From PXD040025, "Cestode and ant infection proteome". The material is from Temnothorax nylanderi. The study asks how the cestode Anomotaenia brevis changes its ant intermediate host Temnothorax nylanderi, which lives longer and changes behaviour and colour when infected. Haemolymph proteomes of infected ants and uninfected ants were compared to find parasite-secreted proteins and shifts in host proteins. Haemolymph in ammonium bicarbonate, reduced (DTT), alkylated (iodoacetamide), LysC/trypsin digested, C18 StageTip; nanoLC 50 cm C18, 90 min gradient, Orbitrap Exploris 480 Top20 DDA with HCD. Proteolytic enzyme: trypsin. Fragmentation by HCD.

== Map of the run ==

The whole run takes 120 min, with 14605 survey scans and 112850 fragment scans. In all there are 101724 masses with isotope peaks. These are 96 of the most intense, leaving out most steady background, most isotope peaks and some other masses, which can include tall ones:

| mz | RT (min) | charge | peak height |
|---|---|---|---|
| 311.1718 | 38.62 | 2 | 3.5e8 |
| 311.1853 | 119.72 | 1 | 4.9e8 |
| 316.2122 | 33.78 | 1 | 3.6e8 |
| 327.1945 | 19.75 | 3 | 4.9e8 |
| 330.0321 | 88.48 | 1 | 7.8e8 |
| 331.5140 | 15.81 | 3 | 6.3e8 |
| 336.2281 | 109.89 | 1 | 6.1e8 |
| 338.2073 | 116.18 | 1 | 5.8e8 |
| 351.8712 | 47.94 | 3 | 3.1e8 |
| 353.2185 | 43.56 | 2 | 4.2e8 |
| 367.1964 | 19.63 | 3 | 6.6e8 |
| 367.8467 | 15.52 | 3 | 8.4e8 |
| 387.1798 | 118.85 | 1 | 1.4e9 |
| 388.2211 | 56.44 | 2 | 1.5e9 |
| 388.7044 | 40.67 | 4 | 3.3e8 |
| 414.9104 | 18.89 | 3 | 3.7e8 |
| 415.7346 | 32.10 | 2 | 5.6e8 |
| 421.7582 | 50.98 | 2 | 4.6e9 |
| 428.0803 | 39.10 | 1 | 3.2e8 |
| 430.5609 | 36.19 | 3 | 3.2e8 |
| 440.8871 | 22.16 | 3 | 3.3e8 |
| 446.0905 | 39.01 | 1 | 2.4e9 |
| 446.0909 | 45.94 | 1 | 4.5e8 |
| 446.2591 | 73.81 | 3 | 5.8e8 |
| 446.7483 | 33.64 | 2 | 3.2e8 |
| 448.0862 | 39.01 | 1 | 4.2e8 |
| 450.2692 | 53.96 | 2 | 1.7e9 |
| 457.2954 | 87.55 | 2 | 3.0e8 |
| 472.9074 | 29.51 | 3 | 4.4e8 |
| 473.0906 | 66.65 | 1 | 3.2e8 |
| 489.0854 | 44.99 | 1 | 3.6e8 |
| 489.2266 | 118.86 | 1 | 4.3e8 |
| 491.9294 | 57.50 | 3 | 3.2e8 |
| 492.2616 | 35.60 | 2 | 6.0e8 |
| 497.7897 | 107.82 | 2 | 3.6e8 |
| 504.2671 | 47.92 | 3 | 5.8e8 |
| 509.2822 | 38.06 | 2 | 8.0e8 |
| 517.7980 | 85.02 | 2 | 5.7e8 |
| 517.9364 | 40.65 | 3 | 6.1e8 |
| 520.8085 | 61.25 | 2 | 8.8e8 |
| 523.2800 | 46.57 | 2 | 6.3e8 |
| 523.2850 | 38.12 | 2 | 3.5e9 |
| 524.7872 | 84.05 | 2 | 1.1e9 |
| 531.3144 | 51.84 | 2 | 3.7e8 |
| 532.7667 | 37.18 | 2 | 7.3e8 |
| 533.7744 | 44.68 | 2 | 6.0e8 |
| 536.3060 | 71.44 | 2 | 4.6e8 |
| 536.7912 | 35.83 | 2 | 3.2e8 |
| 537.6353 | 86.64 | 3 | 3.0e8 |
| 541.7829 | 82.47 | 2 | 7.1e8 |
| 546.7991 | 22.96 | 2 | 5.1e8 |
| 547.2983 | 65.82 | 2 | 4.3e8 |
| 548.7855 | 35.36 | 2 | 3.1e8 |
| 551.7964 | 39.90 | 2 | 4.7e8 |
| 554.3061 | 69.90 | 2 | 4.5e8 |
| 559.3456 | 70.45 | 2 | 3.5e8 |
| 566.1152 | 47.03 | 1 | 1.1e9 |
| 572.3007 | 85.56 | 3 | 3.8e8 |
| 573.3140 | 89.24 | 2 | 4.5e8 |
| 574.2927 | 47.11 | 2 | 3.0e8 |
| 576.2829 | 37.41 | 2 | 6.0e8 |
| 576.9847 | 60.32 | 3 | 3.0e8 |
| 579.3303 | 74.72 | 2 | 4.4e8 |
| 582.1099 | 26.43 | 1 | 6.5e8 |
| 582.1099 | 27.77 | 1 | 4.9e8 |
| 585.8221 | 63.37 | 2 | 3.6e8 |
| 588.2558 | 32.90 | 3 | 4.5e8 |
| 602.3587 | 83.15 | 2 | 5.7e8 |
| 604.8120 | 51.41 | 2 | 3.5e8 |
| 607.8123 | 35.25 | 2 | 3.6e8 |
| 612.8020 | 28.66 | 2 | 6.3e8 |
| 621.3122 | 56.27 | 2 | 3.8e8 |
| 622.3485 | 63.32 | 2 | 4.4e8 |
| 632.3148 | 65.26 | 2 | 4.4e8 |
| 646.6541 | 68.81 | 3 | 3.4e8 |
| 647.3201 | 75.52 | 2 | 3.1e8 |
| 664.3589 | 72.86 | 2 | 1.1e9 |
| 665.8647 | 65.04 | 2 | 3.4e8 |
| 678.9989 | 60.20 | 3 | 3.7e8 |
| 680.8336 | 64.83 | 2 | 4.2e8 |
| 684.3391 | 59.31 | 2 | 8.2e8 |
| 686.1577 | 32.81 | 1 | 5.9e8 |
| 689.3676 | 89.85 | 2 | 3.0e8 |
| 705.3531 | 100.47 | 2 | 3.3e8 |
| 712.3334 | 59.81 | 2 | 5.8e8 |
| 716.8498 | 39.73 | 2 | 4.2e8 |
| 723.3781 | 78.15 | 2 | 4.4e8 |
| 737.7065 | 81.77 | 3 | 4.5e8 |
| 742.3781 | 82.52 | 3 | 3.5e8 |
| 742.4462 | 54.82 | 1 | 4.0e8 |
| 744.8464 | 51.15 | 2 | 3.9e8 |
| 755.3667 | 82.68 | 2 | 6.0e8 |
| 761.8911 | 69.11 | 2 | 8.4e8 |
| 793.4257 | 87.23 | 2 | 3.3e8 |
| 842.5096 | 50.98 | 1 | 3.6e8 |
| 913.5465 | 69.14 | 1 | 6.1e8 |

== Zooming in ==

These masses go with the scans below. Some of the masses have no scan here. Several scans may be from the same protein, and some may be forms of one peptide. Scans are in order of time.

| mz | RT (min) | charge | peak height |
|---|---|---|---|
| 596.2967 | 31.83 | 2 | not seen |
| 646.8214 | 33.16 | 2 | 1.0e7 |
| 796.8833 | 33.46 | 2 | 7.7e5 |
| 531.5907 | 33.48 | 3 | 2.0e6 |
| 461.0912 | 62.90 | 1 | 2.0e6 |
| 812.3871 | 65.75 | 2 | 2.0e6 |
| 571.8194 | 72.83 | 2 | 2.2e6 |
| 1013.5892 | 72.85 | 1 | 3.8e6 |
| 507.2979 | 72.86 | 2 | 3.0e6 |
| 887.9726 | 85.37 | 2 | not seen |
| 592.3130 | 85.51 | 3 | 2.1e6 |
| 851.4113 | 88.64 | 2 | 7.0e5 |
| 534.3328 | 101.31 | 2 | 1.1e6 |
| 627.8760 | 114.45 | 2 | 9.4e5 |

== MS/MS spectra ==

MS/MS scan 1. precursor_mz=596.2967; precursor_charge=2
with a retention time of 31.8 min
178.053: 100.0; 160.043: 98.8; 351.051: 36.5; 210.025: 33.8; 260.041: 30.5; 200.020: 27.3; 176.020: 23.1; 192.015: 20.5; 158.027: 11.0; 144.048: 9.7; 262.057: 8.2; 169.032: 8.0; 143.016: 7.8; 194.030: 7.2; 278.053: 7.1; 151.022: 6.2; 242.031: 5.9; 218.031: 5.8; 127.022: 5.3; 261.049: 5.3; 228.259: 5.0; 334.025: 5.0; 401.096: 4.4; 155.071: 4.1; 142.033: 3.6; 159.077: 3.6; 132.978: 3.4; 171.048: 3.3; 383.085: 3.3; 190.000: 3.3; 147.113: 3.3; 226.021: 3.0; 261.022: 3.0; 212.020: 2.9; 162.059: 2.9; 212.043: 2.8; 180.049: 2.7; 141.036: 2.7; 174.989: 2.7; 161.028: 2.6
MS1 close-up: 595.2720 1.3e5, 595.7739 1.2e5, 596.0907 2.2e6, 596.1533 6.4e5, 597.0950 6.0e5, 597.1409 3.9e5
Peak labels: none made
Proposed sequence: no reliable match

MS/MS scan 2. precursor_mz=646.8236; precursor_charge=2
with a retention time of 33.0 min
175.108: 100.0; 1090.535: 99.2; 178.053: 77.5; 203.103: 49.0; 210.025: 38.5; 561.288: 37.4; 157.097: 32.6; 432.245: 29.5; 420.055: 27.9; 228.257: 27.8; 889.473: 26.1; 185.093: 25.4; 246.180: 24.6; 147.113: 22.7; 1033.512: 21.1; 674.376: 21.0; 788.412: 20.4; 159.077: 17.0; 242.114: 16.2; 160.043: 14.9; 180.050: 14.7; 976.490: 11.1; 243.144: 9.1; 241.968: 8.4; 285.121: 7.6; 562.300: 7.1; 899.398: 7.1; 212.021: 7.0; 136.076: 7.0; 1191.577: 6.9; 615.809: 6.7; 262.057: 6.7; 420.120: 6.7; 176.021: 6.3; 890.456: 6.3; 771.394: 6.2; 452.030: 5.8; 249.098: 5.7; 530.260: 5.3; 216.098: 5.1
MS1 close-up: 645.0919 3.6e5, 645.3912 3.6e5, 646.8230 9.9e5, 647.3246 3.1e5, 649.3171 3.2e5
Peak labels:
m/z 147.113: y1
m/z 246.180: y2
m/z 432.245: y4
m/z 561.288: y5
m/z 674.376: y6
m/z 788.412: y7
m/z 889.473: y8
m/z 976.490: y9
m/z 1033.512: y10
m/z 1090.535: y11
m/z 1191.577: y12
m/z 203.103: b2
m/z 771.394: y7-NH3
m/z 185.093: b2-H2O
m/z 242.114: b3-H2O
m/z 175.108: a2
m/z 159.077: int. TG
m/z 216.098: int. TN
Proposed sequence: TTGGSTNIEGEVK (almost certain, 99%)
Protein: Apolipophorins (DBV15_00558, A0A4S2KSG0, Temnothorax longispinosus)

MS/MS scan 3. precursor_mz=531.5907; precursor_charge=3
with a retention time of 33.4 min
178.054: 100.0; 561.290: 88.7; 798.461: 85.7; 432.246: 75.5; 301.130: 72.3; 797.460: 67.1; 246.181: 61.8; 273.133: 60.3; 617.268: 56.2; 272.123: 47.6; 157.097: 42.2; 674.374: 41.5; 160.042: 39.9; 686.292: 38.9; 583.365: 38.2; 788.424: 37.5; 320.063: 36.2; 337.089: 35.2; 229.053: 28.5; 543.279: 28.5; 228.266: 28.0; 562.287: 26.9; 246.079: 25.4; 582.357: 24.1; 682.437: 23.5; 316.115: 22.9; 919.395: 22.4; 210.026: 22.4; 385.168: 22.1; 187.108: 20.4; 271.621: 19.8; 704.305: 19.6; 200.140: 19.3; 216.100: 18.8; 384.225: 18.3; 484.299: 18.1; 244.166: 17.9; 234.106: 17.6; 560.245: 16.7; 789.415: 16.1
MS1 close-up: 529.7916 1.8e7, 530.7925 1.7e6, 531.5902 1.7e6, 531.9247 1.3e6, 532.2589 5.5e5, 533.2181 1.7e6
Against scan 2, the neutral mass is about 300.12 Da heavier. Shared peaks include scan 2's y2, y4, y5, y6 and y7.
Peak labels:
m/z 246.181: y2
m/z 432.246: y4
m/z 561.290: y5
m/z 674.374: y6
m/z 788.424: y7
m/z 301.130: b2
m/z 560.245: b5
m/z 617.268: b6
m/z 704.305: b7
m/z 919.395: b9
m/z 543.279: y5-H2O
m/z 271.621: b5-H2O++
m/z 686.292: b7-H2O
m/z 273.133: a2
m/z 216.100: int. TN
m/z 316.115: int. EGE
Proposed sequence: HYTTGGSTNIEGEVK (almost certain, 99%)
Protein: Apolipophorins (DBV15_00558, A0A4S2KSG0, Temnothorax longispinosus)

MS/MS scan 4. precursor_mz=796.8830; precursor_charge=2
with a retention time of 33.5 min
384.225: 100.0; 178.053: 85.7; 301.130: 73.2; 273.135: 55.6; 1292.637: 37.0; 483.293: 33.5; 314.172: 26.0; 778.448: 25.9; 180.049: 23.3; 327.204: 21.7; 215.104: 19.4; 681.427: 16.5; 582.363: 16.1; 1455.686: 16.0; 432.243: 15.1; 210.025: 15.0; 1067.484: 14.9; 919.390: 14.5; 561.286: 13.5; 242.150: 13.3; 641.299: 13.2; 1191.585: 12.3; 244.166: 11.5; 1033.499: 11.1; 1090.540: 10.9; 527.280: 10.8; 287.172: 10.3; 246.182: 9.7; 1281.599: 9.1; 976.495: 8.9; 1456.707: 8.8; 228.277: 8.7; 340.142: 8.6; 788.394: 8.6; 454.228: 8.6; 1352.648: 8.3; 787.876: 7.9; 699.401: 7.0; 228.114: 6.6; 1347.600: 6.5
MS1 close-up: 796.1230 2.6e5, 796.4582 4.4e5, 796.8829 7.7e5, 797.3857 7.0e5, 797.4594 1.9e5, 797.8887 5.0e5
The same neutral mass as scan 3, in a different charge state and at about the same time. Shared peaks include scan 3's b2, b9, y2, y4 and y5.
Peak labels:
m/z 246.182: y2
m/z 432.243: y4
m/z 561.286: y5
m/z 976.495: y9
m/z 1033.499: y10
m/z 1090.540: y11
m/z 1191.585: y12
m/z 1292.637: y13
m/z 1455.686: y14
m/z 301.130: b2
m/z 919.390: b9
m/z 1347.600: b13
m/z 273.135: a2
m/z 787.876: p-H2O++
Proposed sequence: HYTTGGSTNIEGEVK (almost certain, 99%)
Protein: Apolipophorins (DBV15_00558, A0A4S2KSG0, Temnothorax longispinosus)

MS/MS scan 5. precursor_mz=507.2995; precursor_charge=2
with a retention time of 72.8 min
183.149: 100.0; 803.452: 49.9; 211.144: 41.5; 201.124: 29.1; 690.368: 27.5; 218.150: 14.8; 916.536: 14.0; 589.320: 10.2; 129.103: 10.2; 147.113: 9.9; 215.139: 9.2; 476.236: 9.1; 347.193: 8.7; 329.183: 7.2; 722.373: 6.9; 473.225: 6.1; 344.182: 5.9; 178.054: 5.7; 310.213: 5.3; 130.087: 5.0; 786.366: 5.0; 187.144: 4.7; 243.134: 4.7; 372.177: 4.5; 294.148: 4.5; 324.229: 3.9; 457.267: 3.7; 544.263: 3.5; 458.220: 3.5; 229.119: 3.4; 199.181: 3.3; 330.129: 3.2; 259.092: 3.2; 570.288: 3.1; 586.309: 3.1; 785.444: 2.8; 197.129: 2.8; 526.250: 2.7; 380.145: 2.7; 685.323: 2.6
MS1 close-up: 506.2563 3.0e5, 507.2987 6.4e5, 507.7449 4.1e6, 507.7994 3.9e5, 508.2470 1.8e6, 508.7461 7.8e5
Peak labels:
m/z 147.113: y1
m/z 218.150: y2
m/z 347.193: y3
m/z 476.236: y4
m/z 589.320: y5
m/z 690.368: y6
m/z 803.452: y7
m/z 916.536: y8
m/z 211.144: b2
m/z 324.229: b3
m/z 129.103: y1-H2O
m/z 130.087: y1-NH3
m/z 201.124: y2-NH3
m/z 329.183: y3-H2O
m/z 785.444: y7-H2O
m/z 183.149: a2
m/z 187.144: int. IT-CO
m/z 197.129: int. IT-H2O
m/z 215.139: int. IT
m/z 243.134: int. LE
m/z 259.092: int. EE
m/z 330.129: int. EEA
m/z 344.182: int. TLE
m/z 372.177: int. LEE
m/z 457.267: int. ITLE
m/z 473.225: int. TLEE
Proposed sequence: PIITLEEAK (almost certain, 99%)
Protein: Apolipophorins (DBV15_00558, A0A4S2KSG0, Temnothorax longispinosus)

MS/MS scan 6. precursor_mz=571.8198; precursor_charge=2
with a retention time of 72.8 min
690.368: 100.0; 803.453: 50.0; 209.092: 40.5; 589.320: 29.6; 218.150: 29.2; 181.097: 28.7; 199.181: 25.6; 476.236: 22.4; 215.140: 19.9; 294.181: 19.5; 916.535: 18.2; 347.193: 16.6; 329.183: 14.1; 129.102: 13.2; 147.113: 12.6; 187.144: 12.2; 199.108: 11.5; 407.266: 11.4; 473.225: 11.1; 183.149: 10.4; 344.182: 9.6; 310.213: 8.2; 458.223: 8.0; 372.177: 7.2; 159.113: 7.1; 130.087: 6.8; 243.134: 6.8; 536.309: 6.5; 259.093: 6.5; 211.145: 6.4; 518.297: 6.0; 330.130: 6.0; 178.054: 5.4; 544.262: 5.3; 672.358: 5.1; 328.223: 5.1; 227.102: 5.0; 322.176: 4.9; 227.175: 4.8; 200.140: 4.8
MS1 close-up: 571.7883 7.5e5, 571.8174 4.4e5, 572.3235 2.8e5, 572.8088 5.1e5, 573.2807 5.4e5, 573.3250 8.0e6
Against scan 5, the neutral mass is about 129.04 Da heavier. The two peak together, so the shorter may have broken off the longer in the ion source. Shared peaks include that scan's y1, y2, y3, y4, y5, y6, y7 and y8.
Peak labels:
m/z 147.113: y1
m/z 218.150: y2
m/z 347.193: y3
m/z 476.236: y4
m/z 589.320: y5
m/z 690.368: y6
m/z 803.453: y7
m/z 916.535: y8
m/z 227.102: b2
m/z 129.102: y1-H2O
m/z 130.087: y1-NH3
m/z 200.140: y2-H2O
m/z 329.183: y3-H2O
m/z 458.223: y4-H2O
m/z 672.358: y6-H2O
m/z 209.092: b2-H2O
m/z 322.176: b3-H2O
m/z 536.309: b5-H2O
m/z 199.108: a2
m/z 183.149: int. PI-CO
m/z 187.144: int. IT-CO
m/z 199.181: int. II-CO
m/z 211.145: int. PI
m/z 215.140: int. IT
m/z 227.175: int. II
m/z 243.134: int. LE
m/z 259.093: int. EE
m/z 310.213: int. IIT-H2O
m/z 328.223: int. IIT
m/z 330.130: int. EEA
m/z 344.182: int. TLE
m/z 372.177: int. LEE
m/z 473.225: int. TLEE
Proposed sequence: EPIITLEEAK (almost certain, 99%)
Protein: Apolipophorins (DBV15_00558, A0A4S2KSG0, Temnothorax longispinosus)

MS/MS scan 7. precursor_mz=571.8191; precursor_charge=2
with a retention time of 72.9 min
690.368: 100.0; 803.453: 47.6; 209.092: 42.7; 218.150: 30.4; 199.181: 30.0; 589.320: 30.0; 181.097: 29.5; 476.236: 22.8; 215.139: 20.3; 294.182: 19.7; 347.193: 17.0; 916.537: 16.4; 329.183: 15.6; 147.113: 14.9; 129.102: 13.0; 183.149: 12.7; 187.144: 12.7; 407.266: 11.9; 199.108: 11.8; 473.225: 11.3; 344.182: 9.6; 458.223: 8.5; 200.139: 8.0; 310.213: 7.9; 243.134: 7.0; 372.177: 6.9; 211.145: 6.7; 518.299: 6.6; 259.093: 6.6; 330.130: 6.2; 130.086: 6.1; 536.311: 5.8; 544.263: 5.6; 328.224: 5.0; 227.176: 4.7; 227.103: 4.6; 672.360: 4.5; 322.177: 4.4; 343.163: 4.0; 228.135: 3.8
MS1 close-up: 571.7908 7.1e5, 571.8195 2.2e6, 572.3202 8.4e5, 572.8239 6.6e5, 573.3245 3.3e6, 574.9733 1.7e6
The same precursor as scan 6 and at about the same time. The peaks in common include scan 6's y1, y2, y3, y4, y5, y6, y7 and y8.
Peak labels:
m/z 147.113: y1
m/z 218.150: y2
m/z 347.193: y3
m/z 476.236: y4
m/z 589.320: y5
m/z 690.368: y6
m/z 803.453: y7
m/z 916.537: y8
m/z 227.103: b2
m/z 129.102: y1-H2O
m/z 130.086: y1-NH3
m/z 200.139: y2-H2O
m/z 329.183: y3-H2O
m/z 458.223: y4-H2O
m/z 672.360: y6-H2O
m/z 209.092: b2-H2O
m/z 322.177: b3-H2O
m/z 536.311: b5-H2O
m/z 199.108: a2
m/z 183.149: int. PI-CO
m/z 187.144: int. IT-CO
m/z 199.181: int. II-CO
m/z 211.145: int. PI
m/z 215.139: int. IT
m/z 227.176: int. II
m/z 243.134: int. LE
m/z 259.093: int. EE
m/z 310.213: int. IIT-H2O
m/z 328.224: int. IIT
m/z 330.130: int. EEA
m/z 344.182: int. TLE
m/z 372.177: int. LEE
m/z 473.225: int. TLEE
Proposed sequence: EPIITLEEAK (almost certain, 99%)
Protein: Apolipophorins (DBV15_00558, A0A4S2KSG0, Temnothorax longispinosus)

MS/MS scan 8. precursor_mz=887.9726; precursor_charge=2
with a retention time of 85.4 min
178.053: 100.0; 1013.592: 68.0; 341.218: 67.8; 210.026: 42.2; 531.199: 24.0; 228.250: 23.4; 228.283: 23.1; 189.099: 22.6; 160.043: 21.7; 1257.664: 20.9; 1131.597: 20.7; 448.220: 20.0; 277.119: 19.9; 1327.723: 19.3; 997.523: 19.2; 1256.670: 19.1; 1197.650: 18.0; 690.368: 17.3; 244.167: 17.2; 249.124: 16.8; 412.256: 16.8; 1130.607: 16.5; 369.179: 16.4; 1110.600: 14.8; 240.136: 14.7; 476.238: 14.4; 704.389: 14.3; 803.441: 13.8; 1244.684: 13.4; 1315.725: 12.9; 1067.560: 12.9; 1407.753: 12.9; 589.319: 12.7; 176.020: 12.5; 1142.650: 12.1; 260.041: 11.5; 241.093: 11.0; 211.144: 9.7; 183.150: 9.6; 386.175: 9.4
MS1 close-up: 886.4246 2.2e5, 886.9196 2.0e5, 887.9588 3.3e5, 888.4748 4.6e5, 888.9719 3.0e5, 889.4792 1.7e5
Peak labels:
m/z 476.238: y4
m/z 589.319: y5
m/z 690.368: y6
m/z 803.441: y7
m/z 1013.592: y9
m/z 1142.650: y10
m/z 277.119: b2
m/z 249.124: a2
Proposed sequence: FEKPEEPIITLEEAK picked at isotope +2 (almost certain, 99%)
Protein: Apolipophorins (DBV15_00558, A0A4S2KSG0, Temnothorax longispinosus)

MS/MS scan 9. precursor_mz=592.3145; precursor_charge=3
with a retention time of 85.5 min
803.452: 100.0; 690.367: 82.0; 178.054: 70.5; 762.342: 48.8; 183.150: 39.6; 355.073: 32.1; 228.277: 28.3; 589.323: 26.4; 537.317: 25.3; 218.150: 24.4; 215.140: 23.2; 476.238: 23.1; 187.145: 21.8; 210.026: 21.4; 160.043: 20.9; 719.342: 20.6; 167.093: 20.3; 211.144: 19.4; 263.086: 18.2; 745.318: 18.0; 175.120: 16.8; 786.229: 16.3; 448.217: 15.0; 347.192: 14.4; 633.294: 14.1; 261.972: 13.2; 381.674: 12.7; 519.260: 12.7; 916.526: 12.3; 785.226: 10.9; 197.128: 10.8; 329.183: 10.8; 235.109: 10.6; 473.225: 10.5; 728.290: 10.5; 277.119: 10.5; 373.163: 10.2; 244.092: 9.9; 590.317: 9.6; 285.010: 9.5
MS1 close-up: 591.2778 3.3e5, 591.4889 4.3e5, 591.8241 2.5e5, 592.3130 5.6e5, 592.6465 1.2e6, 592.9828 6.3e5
Peak labels:
m/z 218.150: y2
m/z 347.192: y3
m/z 476.238: y4
m/z 589.323: y5
m/z 690.367: y6
m/z 803.452: y7
m/z 916.526: y8
m/z 277.119: b2
m/z 329.183: y3-H2O
m/z 473.225: int. TLEE
Proposed sequence: FEKPEEPIITLEEAK picked at isotope +2 (highly likely, 90%)
Protein: Apolipophorins (DBV15_00558, A0A4S2KSG0, Temnothorax longispinosus)

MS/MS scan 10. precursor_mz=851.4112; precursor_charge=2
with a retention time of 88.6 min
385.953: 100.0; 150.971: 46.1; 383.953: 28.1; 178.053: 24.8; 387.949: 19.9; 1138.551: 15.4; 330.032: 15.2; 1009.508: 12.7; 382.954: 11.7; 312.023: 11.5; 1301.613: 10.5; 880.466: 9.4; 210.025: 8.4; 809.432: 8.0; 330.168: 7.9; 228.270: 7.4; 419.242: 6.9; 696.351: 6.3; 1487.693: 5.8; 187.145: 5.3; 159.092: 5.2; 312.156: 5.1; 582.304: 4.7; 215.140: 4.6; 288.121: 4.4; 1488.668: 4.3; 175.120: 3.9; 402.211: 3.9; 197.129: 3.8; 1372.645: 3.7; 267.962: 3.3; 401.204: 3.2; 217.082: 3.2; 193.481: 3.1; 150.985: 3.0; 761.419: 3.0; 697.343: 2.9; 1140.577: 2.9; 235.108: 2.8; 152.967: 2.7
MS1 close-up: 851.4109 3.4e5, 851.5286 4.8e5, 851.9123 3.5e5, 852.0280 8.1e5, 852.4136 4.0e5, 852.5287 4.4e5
Peak labels:
m/z 175.120: y1
m/z 419.242: y3
m/z 582.304: y4
m/z 696.351: y5
m/z 809.432: y6
m/z 880.466: y7
m/z 1009.508: y8
m/z 1138.551: y9
m/z 1301.613: y10
m/z 1372.645: y11
m/z 1487.693: y12
m/z 215.140: b2
m/z 330.168: b3
m/z 401.204: b4
m/z 402.211: y3-NH3
m/z 197.129: b2-H2O
m/z 312.156: b3-H2O
m/z 187.145: a2
m/z 288.121: int. TDA
Proposed sequence: LTDAYEEAINYPFR (almost certain, 99%)
Protein: Apolipophorins (DBV15_00558, A0A4S2KSG0, Temnothorax longispinosus)

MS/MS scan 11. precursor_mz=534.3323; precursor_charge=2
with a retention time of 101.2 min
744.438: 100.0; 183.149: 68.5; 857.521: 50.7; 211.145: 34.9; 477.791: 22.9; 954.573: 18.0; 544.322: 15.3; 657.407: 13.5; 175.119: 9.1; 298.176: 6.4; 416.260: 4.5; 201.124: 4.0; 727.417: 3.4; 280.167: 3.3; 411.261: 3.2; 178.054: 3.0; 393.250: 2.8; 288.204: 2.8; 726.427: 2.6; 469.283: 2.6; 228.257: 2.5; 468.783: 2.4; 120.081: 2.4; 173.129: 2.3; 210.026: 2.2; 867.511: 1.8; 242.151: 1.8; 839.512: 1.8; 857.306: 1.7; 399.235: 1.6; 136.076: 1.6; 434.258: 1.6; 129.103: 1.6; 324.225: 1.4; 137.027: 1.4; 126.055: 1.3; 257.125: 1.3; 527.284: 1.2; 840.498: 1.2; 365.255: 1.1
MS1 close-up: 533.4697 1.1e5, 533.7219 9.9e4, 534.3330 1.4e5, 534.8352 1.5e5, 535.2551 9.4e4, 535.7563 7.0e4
Peak labels:
m/z 175.119: y1
m/z 288.204: y2
m/z 416.260: y3
m/z 544.322: y4
m/z 657.407: y5
m/z 744.438: y6
m/z 857.521: y7
m/z 954.573: y8
m/z 477.791: y8++
m/z 211.145: b2
m/z 324.225: b3
m/z 411.261: b4
m/z 399.235: y3-NH3
m/z 726.427: y6-H2O
m/z 727.417: y6-NH3
m/z 839.512: y7-H2O
m/z 840.498: y7-NH3
m/z 468.783: y8-H2O++
m/z 393.250: b4-H2O
m/z 183.149: a2
m/z 173.129: int. IS-CO
m/z 201.124: int. IS
m/z 242.151: int. LQ
m/z 257.125: int. QQ
m/z 280.167: int. PIS-H2O
m/z 298.176: int. PIS
m/z 469.283: y8-H2O++ isotope
Proposed sequence: LPISLQQLR (almost certain, 99%)
Protein: Apolipophorins (DBV15_00558, A0A4S2KSG0, Temnothorax longispinosus)

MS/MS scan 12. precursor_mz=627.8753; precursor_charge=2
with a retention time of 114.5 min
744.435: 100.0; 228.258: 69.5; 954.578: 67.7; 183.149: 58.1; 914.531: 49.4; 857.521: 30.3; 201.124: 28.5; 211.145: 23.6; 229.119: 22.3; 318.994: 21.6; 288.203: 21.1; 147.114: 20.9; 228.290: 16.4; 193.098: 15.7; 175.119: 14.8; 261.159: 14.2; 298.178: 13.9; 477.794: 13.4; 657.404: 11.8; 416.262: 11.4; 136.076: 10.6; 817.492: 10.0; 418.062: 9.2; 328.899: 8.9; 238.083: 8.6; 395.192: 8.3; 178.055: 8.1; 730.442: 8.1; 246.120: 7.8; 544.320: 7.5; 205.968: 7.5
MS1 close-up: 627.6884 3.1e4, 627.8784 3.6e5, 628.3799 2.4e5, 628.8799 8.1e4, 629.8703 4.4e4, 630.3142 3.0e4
Peak labels:
m/z 175.119: y1
m/z 288.203: y2
m/z 416.262: y3
m/z 544.320: y4
m/z 657.404: y5
m/z 744.435: y6
m/z 857.521: y7
m/z 954.578: y8
m/z 477.794: y8++
m/z 298.178: b3
m/z 183.149: int. PL-CO
m/z 201.124: int. IS
m/z 211.145: int. PL
Proposed sequence: SPLPISLQQLR picked at isotope +3 (highly likely, 90%)
Protein: Apolipophorins (DBV15_00558, A0A4S2KSG0, Temnothorax longispinosus)

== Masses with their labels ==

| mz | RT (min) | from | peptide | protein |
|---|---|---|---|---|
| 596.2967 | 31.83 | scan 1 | unlabelled | - |
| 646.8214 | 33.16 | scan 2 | TTGGSTNIEGEVK | Apolipophorins (A0A4S2KSG0) |
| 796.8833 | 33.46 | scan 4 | HYTTGGSTNIEGEVK | Apolipophorins (A0A4S2KSG0) |
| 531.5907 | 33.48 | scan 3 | HYTTGGSTNIEGEVK | Apolipophorins (A0A4S2KSG0) |
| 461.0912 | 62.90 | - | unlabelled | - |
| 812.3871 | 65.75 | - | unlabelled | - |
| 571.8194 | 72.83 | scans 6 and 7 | EPIITLEEAK | Apolipophorins (A0A4S2KSG0) |
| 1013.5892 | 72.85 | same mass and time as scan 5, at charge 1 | PIITLEEAK | Apolipophorins (A0A4S2KSG0) |
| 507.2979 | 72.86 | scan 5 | PIITLEEAK | Apolipophorins (A0A4S2KSG0) |
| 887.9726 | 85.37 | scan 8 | FEKPEEPIITLEEAK picked at isotope +2 | Apolipophorins (A0A4S2KSG0) |
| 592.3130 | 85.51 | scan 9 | FEKPEEPIITLEEAK picked at isotope +2 | Apolipophorins (A0A4S2KSG0) |
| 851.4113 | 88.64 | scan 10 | LTDAYEEAINYPFR | Apolipophorins (A0A4S2KSG0) |
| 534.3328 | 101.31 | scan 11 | LPISLQQLR | Apolipophorins (A0A4S2KSG0) |
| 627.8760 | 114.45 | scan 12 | SPLPISLQQLR picked at isotope +3 | Apolipophorins (A0A4S2KSG0) |

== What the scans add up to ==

- Scans 2, 3, 4, 5, 6, 7, 8, 9, 10, 11 and 12: 8 peptides of Apolipophorins (DBV15_00558, A0A4S2KSG0, Temnothorax longispinosus). These scans cover residues 3186-3200, 3204-3218, 3242-3255 and 3273-3283 of its 3437 residues.